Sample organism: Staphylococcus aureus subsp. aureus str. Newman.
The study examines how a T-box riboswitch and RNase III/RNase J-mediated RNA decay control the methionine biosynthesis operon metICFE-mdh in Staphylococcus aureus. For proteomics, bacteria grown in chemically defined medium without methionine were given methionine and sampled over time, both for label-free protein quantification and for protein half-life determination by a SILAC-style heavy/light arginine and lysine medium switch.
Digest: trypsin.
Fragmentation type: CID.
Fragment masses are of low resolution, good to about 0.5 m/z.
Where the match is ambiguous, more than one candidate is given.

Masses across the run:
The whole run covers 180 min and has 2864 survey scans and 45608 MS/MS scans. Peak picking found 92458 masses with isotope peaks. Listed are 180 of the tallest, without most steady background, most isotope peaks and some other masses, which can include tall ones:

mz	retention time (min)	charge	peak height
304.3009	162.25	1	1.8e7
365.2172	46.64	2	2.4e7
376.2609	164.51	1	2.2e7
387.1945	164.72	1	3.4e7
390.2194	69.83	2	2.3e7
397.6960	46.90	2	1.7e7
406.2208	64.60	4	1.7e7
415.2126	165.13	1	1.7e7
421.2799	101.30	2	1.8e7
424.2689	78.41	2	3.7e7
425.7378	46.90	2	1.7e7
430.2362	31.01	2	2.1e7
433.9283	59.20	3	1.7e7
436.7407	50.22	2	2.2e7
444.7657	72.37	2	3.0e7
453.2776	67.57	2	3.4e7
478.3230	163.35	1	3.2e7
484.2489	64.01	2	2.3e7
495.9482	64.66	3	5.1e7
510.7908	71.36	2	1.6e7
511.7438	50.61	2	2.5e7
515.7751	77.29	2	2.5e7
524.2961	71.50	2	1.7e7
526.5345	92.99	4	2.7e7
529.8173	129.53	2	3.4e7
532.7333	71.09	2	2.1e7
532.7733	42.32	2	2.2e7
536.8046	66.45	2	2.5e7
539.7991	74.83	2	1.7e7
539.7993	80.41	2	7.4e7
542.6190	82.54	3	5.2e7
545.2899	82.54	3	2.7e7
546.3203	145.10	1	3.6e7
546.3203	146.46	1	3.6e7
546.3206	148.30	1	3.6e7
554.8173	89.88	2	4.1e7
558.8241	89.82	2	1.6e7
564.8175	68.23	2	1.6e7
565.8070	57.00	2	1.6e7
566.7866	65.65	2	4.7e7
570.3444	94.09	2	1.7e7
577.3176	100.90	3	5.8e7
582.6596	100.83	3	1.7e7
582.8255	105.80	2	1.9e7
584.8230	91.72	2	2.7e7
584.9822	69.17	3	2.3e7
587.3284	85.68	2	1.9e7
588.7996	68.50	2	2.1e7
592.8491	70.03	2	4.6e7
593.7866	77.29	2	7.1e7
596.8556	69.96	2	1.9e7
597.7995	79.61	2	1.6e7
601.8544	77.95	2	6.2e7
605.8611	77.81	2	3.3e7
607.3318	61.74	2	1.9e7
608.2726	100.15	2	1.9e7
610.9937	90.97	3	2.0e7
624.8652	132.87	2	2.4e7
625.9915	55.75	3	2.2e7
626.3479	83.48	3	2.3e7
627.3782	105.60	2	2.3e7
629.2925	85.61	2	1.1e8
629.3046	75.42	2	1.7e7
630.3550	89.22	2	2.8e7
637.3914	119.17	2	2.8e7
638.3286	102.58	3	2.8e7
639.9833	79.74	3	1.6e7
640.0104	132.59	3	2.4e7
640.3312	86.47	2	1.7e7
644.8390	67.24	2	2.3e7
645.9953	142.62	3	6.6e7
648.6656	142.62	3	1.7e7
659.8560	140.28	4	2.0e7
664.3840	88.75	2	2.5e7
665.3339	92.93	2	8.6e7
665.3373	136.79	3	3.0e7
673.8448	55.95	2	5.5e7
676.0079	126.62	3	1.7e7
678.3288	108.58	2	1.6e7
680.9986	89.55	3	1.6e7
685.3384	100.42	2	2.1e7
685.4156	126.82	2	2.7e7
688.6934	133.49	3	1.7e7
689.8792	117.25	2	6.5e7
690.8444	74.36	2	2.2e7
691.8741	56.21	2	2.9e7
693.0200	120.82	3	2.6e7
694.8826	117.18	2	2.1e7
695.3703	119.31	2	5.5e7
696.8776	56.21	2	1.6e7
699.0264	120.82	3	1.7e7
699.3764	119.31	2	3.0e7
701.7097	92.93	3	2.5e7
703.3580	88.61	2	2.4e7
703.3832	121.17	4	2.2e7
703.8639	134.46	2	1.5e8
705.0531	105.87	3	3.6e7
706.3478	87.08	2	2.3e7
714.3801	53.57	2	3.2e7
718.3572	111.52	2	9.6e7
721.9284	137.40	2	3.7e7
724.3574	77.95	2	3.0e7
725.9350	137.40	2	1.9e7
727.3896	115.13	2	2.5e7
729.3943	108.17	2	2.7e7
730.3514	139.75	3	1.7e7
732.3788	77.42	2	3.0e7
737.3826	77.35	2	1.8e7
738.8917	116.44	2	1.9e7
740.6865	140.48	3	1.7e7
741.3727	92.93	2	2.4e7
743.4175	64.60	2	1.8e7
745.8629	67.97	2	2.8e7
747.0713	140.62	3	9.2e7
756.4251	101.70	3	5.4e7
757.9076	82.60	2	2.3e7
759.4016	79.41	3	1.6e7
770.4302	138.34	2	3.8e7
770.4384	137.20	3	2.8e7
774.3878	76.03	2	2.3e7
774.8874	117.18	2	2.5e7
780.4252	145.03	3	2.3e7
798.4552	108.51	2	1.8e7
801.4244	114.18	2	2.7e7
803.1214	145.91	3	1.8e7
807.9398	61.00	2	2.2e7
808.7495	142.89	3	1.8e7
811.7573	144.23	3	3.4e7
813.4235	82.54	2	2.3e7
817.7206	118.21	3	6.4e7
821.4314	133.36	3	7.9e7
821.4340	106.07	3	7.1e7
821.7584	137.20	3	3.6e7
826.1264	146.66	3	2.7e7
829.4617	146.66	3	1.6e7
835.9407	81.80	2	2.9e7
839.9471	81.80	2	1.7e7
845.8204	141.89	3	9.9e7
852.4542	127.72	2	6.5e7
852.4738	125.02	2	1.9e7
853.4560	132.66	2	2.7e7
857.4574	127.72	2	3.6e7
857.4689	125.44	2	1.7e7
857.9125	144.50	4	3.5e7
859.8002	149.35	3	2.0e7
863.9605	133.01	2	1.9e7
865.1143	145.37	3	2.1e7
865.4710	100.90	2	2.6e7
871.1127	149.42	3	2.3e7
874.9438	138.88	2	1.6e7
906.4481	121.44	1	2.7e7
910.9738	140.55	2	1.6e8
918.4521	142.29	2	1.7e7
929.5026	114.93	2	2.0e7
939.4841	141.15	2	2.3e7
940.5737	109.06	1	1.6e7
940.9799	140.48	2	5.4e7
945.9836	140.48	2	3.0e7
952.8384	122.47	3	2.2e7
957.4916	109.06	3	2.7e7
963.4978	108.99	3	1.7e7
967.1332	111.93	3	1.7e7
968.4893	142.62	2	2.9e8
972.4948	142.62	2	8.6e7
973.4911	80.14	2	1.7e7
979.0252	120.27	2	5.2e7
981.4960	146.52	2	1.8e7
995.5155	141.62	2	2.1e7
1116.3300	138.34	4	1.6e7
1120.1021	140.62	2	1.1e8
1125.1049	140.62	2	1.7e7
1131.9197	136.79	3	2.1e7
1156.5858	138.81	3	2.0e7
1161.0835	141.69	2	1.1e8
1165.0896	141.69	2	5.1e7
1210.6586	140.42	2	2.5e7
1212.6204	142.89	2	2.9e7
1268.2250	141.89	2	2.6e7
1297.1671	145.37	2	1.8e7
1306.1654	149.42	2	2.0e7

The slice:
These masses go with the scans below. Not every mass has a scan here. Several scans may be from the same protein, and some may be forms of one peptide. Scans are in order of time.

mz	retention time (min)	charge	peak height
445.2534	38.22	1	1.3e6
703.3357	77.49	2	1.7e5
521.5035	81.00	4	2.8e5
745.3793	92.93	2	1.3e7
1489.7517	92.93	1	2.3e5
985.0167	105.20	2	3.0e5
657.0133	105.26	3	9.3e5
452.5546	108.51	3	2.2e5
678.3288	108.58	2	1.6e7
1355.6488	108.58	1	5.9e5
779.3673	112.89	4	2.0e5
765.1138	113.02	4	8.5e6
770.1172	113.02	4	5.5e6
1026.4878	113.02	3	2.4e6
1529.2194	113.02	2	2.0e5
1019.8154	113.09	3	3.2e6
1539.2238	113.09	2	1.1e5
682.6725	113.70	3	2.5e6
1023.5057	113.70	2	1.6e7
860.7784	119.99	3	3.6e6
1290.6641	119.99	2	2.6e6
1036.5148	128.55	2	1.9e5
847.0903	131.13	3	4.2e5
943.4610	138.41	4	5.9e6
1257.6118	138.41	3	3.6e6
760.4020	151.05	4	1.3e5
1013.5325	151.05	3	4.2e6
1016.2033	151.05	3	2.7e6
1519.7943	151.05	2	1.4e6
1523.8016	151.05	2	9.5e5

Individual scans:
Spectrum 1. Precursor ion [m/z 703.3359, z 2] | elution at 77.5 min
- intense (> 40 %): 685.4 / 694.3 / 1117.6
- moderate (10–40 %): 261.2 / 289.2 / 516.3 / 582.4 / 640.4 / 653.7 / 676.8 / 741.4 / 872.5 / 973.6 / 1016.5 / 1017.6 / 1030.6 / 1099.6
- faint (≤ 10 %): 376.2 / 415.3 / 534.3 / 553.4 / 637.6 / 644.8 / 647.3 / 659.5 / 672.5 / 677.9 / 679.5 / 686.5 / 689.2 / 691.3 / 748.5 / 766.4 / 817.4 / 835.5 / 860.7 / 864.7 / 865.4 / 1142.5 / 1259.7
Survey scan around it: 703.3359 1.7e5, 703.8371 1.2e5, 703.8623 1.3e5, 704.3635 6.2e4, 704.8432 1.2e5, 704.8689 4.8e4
Assigned peaks:
553.4 y5
640.4 y6 +S
741.4 y7 +T
872.5 y8 +M
973.6 y9 +T
1030.6 y10 +G
1117.6 y11 +S
289.2 b2 +[Delta:H(2)C(2)]-VY
376.2 b3 +S
534.3 b5 +GT
766.4 b7 +MT
1259.7 b12
1099.6 y11-18
415.3 b4-18
516.3 b5-18
647.3 b6-18
748.5 b7-18
835.5 b8-18
1142.5 b11-18
261.2 a2
694.3 parent-18^2
Peptide candidates:
1. [Delta:H(2)C(2)]-VYSGTMTSGSYVK | 30%

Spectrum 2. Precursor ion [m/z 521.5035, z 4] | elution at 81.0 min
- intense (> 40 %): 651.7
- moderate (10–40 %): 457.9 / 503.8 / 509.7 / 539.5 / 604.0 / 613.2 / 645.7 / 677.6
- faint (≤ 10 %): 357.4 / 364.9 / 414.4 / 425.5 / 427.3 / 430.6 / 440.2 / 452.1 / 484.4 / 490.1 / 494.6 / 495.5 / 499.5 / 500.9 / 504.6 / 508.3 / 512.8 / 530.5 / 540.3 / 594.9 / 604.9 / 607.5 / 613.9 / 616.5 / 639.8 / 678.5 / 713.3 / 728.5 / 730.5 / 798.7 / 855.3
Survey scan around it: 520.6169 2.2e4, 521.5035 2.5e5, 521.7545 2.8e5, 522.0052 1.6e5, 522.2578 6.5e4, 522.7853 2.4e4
Assigned peaks:
427.3 y3 +HDR
728.5 y6 +STL
457.9 y8^2 +SV
539.5 y9^2 +Y
604.0 y10^2 +E
677.6 y11^2 +F
613.2 y16^3
651.7 y17^3 +D
616.5 b6
730.5 b7 +N
503.8 b9^2 +FE
645.7 y17-18^3 or y17-17^3
Peptide candidates:
1. MDKLGANFEYSVSTLHDR | 99%

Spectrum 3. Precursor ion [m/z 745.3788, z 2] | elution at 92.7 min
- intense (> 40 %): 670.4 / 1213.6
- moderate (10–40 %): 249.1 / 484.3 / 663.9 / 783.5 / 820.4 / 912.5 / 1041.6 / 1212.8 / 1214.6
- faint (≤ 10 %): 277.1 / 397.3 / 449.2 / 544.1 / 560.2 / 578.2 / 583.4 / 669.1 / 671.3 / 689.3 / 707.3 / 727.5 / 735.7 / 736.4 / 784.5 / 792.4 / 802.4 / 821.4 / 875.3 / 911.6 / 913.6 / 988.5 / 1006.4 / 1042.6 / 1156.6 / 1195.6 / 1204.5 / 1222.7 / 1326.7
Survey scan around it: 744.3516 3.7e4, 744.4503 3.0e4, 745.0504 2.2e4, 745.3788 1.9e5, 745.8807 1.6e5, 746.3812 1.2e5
Assigned peaks:
397.3 y3 +ELK[Label:13C(6)15N(2)]
484.3 y4 +S
583.4 y5 +V
670.4 y6 +S
783.5 y7 +I
912.5 y8 +E
1041.6 y9 +E
1156.6 y10 +D
1213.6 y11 +G
1326.7 y12 +L
663.9 y12^2
277.1 b2 +YL
449.2 b4 +GD
578.2 b5 +E
707.3 b6 +E
820.4 b7 +I
1006.4 b9 +SV
1222.7 b11 +SE
1195.6 y11-18
560.2 b5-18
689.3 b6-18
802.4 b7-18
988.5 b9-18
1204.5 b11-18
249.1 a2
792.4 a7
736.4 parent-18^2
671.3 y6 13C
784.5 y7 13C
821.4 b7 13C
913.6 y8 13C
1042.6 y9 13C
1214.6 y11 13C
Peptide candidates:
1. YLGDEEISVSELK[Label:13C(6)15N(2)] | 99%

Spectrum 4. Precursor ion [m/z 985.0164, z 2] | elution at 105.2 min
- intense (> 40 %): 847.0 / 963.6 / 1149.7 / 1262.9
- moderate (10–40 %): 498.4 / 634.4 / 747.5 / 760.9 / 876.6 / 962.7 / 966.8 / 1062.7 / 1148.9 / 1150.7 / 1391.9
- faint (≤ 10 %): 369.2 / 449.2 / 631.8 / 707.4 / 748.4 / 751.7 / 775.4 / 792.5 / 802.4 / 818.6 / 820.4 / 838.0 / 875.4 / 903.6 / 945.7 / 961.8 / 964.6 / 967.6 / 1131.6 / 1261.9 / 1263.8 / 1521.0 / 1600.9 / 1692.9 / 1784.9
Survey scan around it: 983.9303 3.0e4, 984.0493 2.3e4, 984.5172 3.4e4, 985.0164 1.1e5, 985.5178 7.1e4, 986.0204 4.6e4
Against scan 3, this peptide measures about 479.28 Da heavier. Recurring here: scan 3's b4, b6 and b7. Shifted by that mass: scan 3's y3 to 876.6 (y7 here), y4 to 963.6 (y8 here), y5 to 1062.7 (y9 here), y6 to 1149.7 (y10 here), y7 to 1262.9 (y11 here).
Assigned peaks:
369.2 y3 +AIR[Label:13C(6)15N(4)]
498.4 y4 +E
634.4 y5 +K[Label:13C(6)15N(2)]
747.5 y6 +L
876.6 y7 +E
963.6 y8 +S
1062.7 y9 +V
1149.7 y10 +S
1262.9 y11 +I
1391.9 y12 +E
1521.0 y13 +E
760.9 y13^2
818.6 y14^2 +D
1692.9 y15 +G
847.0 y15^2
903.6 y16^2 +L
449.2 b4
707.4 b6 +EE
820.4 b7 +I
1600.9 b14
1784.9 b16 +AI
945.7 y8-18
1131.6 y10-18
838.0 y15-18^2
802.4 b7-18
792.5 a7
748.4 y6 13C
964.6 y8 13C
1150.7 y10 13C
1263.8 y11 13C
Peptide candidates:
1. YLGDEEISVSELK[Label:13C(6)15N(2)]EAIR[Label:13C(6)15N(4)] | 99%

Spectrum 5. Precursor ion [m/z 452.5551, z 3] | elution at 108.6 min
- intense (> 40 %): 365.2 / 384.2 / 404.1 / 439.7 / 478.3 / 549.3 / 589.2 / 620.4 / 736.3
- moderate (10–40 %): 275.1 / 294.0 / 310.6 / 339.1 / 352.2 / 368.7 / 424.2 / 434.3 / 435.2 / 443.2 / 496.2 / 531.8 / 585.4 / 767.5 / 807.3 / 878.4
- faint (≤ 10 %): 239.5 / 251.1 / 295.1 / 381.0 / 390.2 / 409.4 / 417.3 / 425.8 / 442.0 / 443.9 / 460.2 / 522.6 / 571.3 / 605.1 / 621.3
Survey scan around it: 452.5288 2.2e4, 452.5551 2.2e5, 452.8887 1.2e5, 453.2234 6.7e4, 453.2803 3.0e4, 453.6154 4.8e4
Assigned peaks:
294.0 y2 +FK
365.2 y3 +A
478.3 y4 +L
549.3 y5 +A
275.1 y5^2
620.4 y6 +A
310.6 y6^2
767.5 y7 +F
384.2 y7^2
585.4 y11^2
460.2 b5
589.2 b6 +E
736.3 b7 +F
368.7 b7^2
807.3 b8 +A
404.1 b8^2
878.4 b9 +A
439.7 b9^2
496.2 b10^2 +L
531.8 b11^2 +A
621.3 y6 13C
Peptide candidates:
1. ADDSAEFAALAFK | 99%

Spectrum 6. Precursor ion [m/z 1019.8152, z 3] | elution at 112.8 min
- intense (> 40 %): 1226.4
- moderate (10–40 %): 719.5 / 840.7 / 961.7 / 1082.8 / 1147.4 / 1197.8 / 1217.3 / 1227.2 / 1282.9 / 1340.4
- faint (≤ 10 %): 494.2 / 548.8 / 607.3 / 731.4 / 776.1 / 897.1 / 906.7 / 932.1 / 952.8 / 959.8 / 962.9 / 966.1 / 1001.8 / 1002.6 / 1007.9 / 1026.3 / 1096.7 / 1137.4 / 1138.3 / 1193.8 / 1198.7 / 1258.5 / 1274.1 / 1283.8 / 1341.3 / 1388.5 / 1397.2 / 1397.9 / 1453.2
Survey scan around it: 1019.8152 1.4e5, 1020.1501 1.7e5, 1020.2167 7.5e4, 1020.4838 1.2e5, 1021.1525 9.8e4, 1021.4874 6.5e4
Assigned peaks:
731.4 y6
1096.7 y9 +HLD
548.8 y9^2
719.5 y12^2 +PED
776.1 y13^2 +I
840.7 y14^2 +E
897.1 y15^2 +I
961.7 y16^2 +E
1026.3 y17^2 +E
1082.8 y18^2 +I
1147.4 y19^2 +E
1197.8 y20^2 +T
1226.4 y21^2 +G
1282.9 y22^2 +L
1340.4 y23^2 +D
1397.2 y24^2 +N
494.2 b4
607.3 b5 +L
1217.3 y21-18^2
Peptide candidates:
1. YTNDLGTEIEEIEIPEDHLDRAEEAR | 99%

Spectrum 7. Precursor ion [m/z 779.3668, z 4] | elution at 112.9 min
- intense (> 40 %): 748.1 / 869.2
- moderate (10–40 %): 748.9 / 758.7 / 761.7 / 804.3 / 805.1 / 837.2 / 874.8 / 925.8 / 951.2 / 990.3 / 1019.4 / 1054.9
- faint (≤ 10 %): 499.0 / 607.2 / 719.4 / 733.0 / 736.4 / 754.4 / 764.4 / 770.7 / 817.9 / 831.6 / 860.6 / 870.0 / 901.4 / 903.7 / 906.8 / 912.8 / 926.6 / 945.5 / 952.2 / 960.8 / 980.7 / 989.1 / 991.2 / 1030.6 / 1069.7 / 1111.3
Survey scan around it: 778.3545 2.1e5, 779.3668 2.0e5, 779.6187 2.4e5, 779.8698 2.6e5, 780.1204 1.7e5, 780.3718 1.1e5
Compared with scan 6, this peptide measures about 57.01 Da heavier. Shared peaks include that scan's b5. Shifted by that mass, divided by the ion's charge: scan 6's y12^2 to 748.1, y13^2 to 804.3, y14^2 to 869.2, y15^2 to 925.8, y17^2 to 1054.9.
Assigned peaks:
748.1 y12^2
804.3 y13^2 +I
869.2 y14^2 +E
925.8 y15^2 +I
1054.9 y17^2 +EE
1111.3 y18^2 +I
817.9 y20^3 +TE
837.2 y21^3 +G
912.8 y23^3 +DL
607.2 b5
754.4 b13^2
951.2 y24^3 or b24-18^3
990.3 y16^2 or b9-17
Peptide candidates:
1. YTNDLGTEIEEIEIPEDH[Carbamidomethyl]LDRAEEAR | 50%
2. YTNDLGTEIEEIEIPEDHLD[Carbamidomethyl]RAEEAR | 5%
3. YTNDLGTEIEEIEIPED[Carbamidomethyl]HLDRAEEAR | 5%
The site of the modification is ambiguous.

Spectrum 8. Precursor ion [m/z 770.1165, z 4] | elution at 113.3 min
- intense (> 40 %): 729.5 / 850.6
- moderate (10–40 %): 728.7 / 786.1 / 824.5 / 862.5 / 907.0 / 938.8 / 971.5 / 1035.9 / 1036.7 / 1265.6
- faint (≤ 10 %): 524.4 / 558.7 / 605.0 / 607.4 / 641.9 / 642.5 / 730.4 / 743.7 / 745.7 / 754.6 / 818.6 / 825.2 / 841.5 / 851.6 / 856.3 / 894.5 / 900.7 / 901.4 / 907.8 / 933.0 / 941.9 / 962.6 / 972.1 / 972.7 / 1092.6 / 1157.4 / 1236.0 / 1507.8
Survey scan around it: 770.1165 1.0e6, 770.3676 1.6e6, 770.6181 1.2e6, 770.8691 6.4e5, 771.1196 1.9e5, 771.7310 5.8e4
Against scan 6, the neutral mass is about 20.01 Da heavier. Recurring here: that scan's b5. Moved by the same mass, divided by the ion's charge: that scan's y9^2 to 558.7, y12^2 to 729.5, y13^2 to 786.1, y14^2 to 850.6, y15^2 to 907.0.
Assigned peaks:
558.7 y9^2
729.5 y12^2 +PED
786.1 y13^2 +I
524.4 y13^3
850.6 y14^2 +E
907.0 y15^2 +I
605.0 y15^3
971.5 y16^2 +E
1035.9 y17^2 +E
1092.6 y18^2 +I
728.7 y18^3
1157.4 y19^2 +E
1236.0 y21^2 +GT
824.5 y21^3
862.5 y22^3 +L
900.7 y23^3 +D
938.8 y24^3 +N
607.4 b5
894.5 b8 +GTE
1265.6 b11 +IEE
1507.8 b13 +IE
754.6 b13^2
841.5 y14-18^2
Peptide candidates:
1. YTNDLGTEIEEIEIPEDHLDR[Label:13C(6)15N(4)]AEEAR[Label:13C(6)15N(4)] | 99%

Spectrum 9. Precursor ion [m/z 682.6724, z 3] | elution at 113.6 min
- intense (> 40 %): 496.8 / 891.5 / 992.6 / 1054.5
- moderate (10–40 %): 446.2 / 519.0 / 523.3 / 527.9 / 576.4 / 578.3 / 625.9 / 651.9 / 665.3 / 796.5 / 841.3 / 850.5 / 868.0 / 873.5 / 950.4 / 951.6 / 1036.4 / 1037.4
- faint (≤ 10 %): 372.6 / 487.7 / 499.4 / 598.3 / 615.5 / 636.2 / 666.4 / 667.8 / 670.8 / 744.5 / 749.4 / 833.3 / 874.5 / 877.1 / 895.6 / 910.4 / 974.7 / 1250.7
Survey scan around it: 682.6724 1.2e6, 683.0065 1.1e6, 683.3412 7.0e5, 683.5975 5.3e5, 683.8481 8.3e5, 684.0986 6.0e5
Assigned peaks:
523.3 y5
796.5 y7 +LC[Carbamidomethyl]
895.6 y8 +V
992.6 y9 +P
496.8 y9^2
578.3 y10^2 +Y
651.9 y11^2 +F
615.5 b6
744.5 b7 +E
891.5 b8 +F
446.2 b8^2
1054.5 b9 +Y
527.9 b9^2
576.4 b10^2 +P
1250.7 b11 +V
625.9 b11^2
841.3 b15^2
877.1 b16^2 +A
665.3 y6-18
974.7 y9-18
499.4 b5-17
598.3 b6-17
1036.4 b9-18
519.0 b9-18^2
868.0 b16-18^2
873.5 y15^2 or b8-18
950.4 b17^2 or y17-18^2
1037.4 b9-18 13C
Peptide candidates:
1. QATTNVEFYPVLC[Carbamidomethyl]GTAFK | 90%

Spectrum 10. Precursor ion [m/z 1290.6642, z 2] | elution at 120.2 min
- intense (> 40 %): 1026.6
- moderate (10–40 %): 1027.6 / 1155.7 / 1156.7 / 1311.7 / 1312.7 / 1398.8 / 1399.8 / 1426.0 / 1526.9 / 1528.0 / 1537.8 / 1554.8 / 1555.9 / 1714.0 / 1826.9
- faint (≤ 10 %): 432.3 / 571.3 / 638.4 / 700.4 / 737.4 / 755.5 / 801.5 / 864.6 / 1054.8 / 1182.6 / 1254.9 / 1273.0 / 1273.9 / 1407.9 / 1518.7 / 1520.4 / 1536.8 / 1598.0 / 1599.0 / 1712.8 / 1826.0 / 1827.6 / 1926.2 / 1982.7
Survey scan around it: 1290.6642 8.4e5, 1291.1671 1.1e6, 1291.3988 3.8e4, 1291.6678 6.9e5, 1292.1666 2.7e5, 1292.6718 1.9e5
Assigned peaks:
571.3 y4
700.4 y5 +E
801.5 y6 +T
1026.6 y8 +PQ
1155.7 y9 +E
1254.9 y10 +V
1311.7 y11 +G
1398.8 y12 +S
1526.9 y13 +Q
1598.0 y14 +A
1712.8 y15 +D
1826.0 y16 +L
755.5 b8
1182.6 b12
1426.0 b15 +SGV
1554.8 b16 +E
638.4 b7-18
737.4 b8-18
1407.9 b15-18
1536.8 b16-18
1537.8 b16-17
1027.6 y8 13C
1528.0 y13 13C
1555.9 b16 13C
Peptide candidates:
1. VLDGAVTVLDAQSGVEPQTETVWR[Label:13C(6)15N(4)] | 99%

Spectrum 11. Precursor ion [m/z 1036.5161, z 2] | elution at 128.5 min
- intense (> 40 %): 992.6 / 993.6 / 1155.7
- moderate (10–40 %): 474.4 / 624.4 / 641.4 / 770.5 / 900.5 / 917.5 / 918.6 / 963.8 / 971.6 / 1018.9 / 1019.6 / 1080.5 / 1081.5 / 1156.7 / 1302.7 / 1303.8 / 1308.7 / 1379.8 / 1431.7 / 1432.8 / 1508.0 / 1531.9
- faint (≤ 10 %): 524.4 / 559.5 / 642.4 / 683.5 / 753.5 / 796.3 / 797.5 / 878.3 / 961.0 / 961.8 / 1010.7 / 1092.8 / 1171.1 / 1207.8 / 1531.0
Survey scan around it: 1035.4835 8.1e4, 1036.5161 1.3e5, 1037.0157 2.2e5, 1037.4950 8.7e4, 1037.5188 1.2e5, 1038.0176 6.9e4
Assigned peaks:
683.5 y6
796.3 y7 +L
992.6 y9 +PV
1155.7 y10 +Y
1302.7 y11 +F
1431.7 y12 +E
1531.0 y13 +V
641.4 b6
770.5 b7 +E
917.5 b8 +F
1080.5 b9 +Y
524.4 b5-18
624.4 b6-17
753.5 b7-17
900.5 b8-17
642.4 b6 13C
918.6 b8 13C
993.6 y9 13C
1081.5 b9 13C
1156.7 y10 13C
1303.8 y11 13C
1432.8 y12 13C
Peptide candidates:
1. [Delta:H(2)C(2)]-QATTNVEFYPVLC[Carbamidomethyl]GTAFK | 35%

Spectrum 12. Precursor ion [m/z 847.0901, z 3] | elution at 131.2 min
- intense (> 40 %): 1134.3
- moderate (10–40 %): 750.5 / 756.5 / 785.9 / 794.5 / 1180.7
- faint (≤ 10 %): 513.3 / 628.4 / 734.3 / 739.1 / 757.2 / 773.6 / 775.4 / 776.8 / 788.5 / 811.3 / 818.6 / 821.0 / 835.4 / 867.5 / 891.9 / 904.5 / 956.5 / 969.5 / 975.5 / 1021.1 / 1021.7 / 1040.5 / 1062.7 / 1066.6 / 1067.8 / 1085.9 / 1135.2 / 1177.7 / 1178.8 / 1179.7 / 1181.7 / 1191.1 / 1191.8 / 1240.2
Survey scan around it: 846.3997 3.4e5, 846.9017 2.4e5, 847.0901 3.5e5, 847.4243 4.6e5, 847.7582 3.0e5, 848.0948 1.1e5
Assigned peaks:
775.4 y7
904.5 y8 +E
975.5 y9 +A
1062.7 y10 +S
1177.7 y11 +D
750.5 y14^2 +K[Label:13C(6)15N(2)]AD
785.9 y15^2 +A
1021.1 y19^2
1134.3 y21^2 +PE
756.5 y21^3
1191.1 y22^2 +N
794.5 y22^3
757.2 b7
969.5 b9 +VI
1040.5 b10 +A
818.6 b16^2
1178.8 y11 13C
Peptide candidates:
1. ASNPEEEVIAK[Label:13C(6)15N(2)]ADDSAEFAALAFK[Label:13C(6)15N(2)] | 99%

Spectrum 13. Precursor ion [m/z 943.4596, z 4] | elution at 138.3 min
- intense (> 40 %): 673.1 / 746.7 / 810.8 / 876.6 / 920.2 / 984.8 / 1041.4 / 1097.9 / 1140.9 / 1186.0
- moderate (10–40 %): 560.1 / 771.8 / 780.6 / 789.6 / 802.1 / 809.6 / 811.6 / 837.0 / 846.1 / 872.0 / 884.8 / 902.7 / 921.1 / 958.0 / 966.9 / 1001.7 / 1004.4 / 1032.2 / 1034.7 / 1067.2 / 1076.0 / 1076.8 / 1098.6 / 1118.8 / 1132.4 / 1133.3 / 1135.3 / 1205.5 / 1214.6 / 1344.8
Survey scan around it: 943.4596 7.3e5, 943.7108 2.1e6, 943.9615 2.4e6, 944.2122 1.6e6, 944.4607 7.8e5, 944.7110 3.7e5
Assigned peaks:
809.6 y7
1118.8 y10 +PVI
560.1 y10^2
1344.8 y12 +PE
673.1 y12^2
746.7 y13^2 +F
876.6 y15^2 +ME
920.2 y16^2 +S
984.8 y17^2 +E
1041.4 y18^2 +L
1097.9 y19^2 +I
1004.4 y26^3
1186.0 y32^3
789.6 b15^2
902.7 b17^2 +IL
966.9 b18^2 +E
1076.0 b20^2 +SM
1140.9 b21^2 +E
1032.2 y18-18^2
958.0 b18-18^2
1001.7 b19-18^2
1067.2 b20-18^2
846.1 b16^2 or y22^3
Peptide candidates:
1. DTGTGDTLC[Carbamidomethyl]GEKNDIILESMEFPEPVIHLSVEPK | 90%

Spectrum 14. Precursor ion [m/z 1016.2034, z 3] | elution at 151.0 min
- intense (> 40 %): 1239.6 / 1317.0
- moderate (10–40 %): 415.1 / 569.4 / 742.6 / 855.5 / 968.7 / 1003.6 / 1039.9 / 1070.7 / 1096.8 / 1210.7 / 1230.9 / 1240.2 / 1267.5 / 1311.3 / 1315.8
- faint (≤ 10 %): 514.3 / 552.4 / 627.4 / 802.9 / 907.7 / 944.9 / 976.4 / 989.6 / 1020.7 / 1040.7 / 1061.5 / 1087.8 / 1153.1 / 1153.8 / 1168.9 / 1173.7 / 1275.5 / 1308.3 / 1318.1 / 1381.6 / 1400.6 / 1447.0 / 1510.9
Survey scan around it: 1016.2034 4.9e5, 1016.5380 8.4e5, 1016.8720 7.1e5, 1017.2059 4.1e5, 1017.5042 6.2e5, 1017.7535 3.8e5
Assigned peaks:
415.1 y3 +EMK[Label:13C(6)15N(2)]
514.3 y4 +V
627.4 y5 +L
742.6 y6 +D
855.5 y7 +I
968.7 y8 +I
1168.9 y10 +EA
1315.8 y11 +F
1070.7 y19^2
1239.6 y22^2 +PIQ
1275.5 y23^2 +A
569.4 b6
907.7 b9 +PIQ
1020.7 b10 +L
1230.9 b12 +PI
1096.8 b21^2
1153.1 b22^2 +I
1210.7 b23^2 +D
1267.5 b24^2 +L
1317.0 b25^2 +V
1381.6 b26^2 +E
1447.0 b27^2 +M
552.4 b6-17
1003.6 b10-17
1087.8 b21-18^2
1039.9 y9 or b20^2
Peptide candidates:
1. LQANAAPIQLPIGAEDEFEAIIDLVEMK[Label:13C(6)15N(2)] | 99%

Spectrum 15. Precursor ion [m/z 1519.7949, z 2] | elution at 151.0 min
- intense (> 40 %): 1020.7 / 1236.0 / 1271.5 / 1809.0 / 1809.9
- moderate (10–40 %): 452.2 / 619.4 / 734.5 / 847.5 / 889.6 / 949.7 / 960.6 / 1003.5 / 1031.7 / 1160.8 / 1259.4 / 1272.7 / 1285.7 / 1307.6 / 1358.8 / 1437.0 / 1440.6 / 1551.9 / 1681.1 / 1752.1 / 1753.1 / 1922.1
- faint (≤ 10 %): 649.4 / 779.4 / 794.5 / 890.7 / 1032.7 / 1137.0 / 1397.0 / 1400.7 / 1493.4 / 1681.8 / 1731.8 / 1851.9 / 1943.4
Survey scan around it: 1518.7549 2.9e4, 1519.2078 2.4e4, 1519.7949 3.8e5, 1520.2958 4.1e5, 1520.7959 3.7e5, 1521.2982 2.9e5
Relative to scan 14, this peptide measures about 8.01 Da lighter. Shared peaks include scan 14's b10. Shifted by that mass: scan 14's y5 to 619.4, y6 to 734.5, y7 to 847.5, y8 to 960.6, y10 to 1160.8.
Assigned peaks:
619.4 y5
734.5 y6 +D
847.5 y7 +I
960.6 y8 +I
1031.7 y9 +A
1160.8 y10 +E
1307.6 y11 +F
1437.0 y12 +E
1551.9 y13 +D
1681.1 y14 +E
1752.1 y15 +A
1809.0 y16 +G
1922.1 y17 +I
1236.0 y22^2
1271.5 y23^2 +A
779.4 b8
1020.7 b10 +QL
1358.8 b14
1731.8 b17 +EDE
649.4 b7-17
889.6 b9-18
1003.5 b10-17
1032.7 y9 13C
1753.1 y15 13C
1809.9 y16 13C
Peptide candidates:
1. LQANAAPIQLPIGAEDEFEAIIDLVEMK | 99%

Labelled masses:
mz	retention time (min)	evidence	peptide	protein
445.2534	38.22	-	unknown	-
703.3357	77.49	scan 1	[Delta:H(2)C(2)]-VYSGTMTSGSYVK (only a guess)	fusA, if the peptide is right
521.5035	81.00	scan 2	MDKLGANFEYSVSTLHDR	fusA
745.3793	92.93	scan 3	YLGDEEISVSELK[Label:13C(6)15N(2)]	fusA
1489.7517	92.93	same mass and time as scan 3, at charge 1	YLGDEEISVSELK[Label:13C(6)15N(2)]	fusA
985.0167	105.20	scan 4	YLGDEEISVSELK[Label:13C(6)15N(2)]EAIR[Label:13C(6)15N(4)]	fusA
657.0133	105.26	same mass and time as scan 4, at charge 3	YLGDEEISVSELK[Label:13C(6)15N(2)]EAIR[Label:13C(6)15N(4)]	fusA
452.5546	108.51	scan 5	ADDSAEFAALAFK	fusA
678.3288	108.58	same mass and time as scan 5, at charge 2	ADDSAEFAALAFK	fusA
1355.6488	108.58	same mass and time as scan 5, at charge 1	ADDSAEFAALAFK	fusA
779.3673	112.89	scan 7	YTNDLGTEIEEIEIPEDH[Carbamidomethyl]LDRAEEAR (uncertain)	fusA, if the peptide is right
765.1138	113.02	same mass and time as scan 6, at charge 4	YTNDLGTEIEEIEIPEDHLDRAEEAR	fusA
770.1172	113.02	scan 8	YTNDLGTEIEEIEIPEDHLDR[Label:13C(6)15N(4)]AEEAR[Label:13C(6)15N(4)]	fusA
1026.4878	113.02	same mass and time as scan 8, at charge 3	YTNDLGTEIEEIEIPEDHLDR[Label:13C(6)15N(4)]AEEAR[Label:13C(6)15N(4)]	fusA
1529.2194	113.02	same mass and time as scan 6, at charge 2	YTNDLGTEIEEIEIPEDHLDRAEEAR	fusA
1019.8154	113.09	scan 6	YTNDLGTEIEEIEIPEDHLDRAEEAR	fusA
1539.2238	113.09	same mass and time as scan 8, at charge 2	YTNDLGTEIEEIEIPEDHLDR[Label:13C(6)15N(4)]AEEAR[Label:13C(6)15N(4)]	fusA
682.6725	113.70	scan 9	QATTNVEFYPVLC[Carbamidomethyl]GTAFK	fusA
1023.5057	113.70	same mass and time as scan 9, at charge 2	QATTNVEFYPVLC[Carbamidomethyl]GTAFK	fusA
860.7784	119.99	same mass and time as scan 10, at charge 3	VLDGAVTVLDAQSGVEPQTETVWR[Label:13C(6)15N(4)]	fusA
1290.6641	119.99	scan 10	VLDGAVTVLDAQSGVEPQTETVWR[Label:13C(6)15N(4)]	fusA
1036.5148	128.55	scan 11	[Delta:H(2)C(2)]-QATTNVEFYPVLC[Carbamidomethyl]GTAFK (only a guess)	fusA, if the peptide is right
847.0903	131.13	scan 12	ASNPEEEVIAK[Label:13C(6)15N(2)]ADDSAEFAALAFK[Label:13C(6)15N(2)]	fusA
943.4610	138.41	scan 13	DTGTGDTLC[Carbamidomethyl]GEKNDIILESMEFPEPVIHLSVEPK	fusA
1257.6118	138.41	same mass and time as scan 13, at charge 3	DTGTGDTLC[Carbamidomethyl]GEKNDIILESMEFPEPVIHLSVEPK	fusA
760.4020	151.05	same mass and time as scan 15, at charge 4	LQANAAPIQLPIGAEDEFEAIIDLVEMK	fusA
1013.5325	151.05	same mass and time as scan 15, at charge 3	LQANAAPIQLPIGAEDEFEAIIDLVEMK	fusA
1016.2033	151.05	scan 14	LQANAAPIQLPIGAEDEFEAIIDLVEMK[Label:13C(6)15N(2)]	fusA
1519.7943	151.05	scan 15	LQANAAPIQLPIGAEDEFEAIIDLVEMK	fusA
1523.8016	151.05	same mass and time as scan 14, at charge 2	LQANAAPIQLPIGAEDEFEAIIDLVEMK[Label:13C(6)15N(2)]	fusA

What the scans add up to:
- Scans 2, 3, 4, 5, 6, 8, 9, 10, 12, 13, 14 and 15: 10 peptides of Elongation factor G (fusA, P68790). These scans cover residues 98-121, 137-182, 186-211, 229-263, 292-315 and 382-415 of its 693 residues. Scans 1, 7 and 11 may belong here too.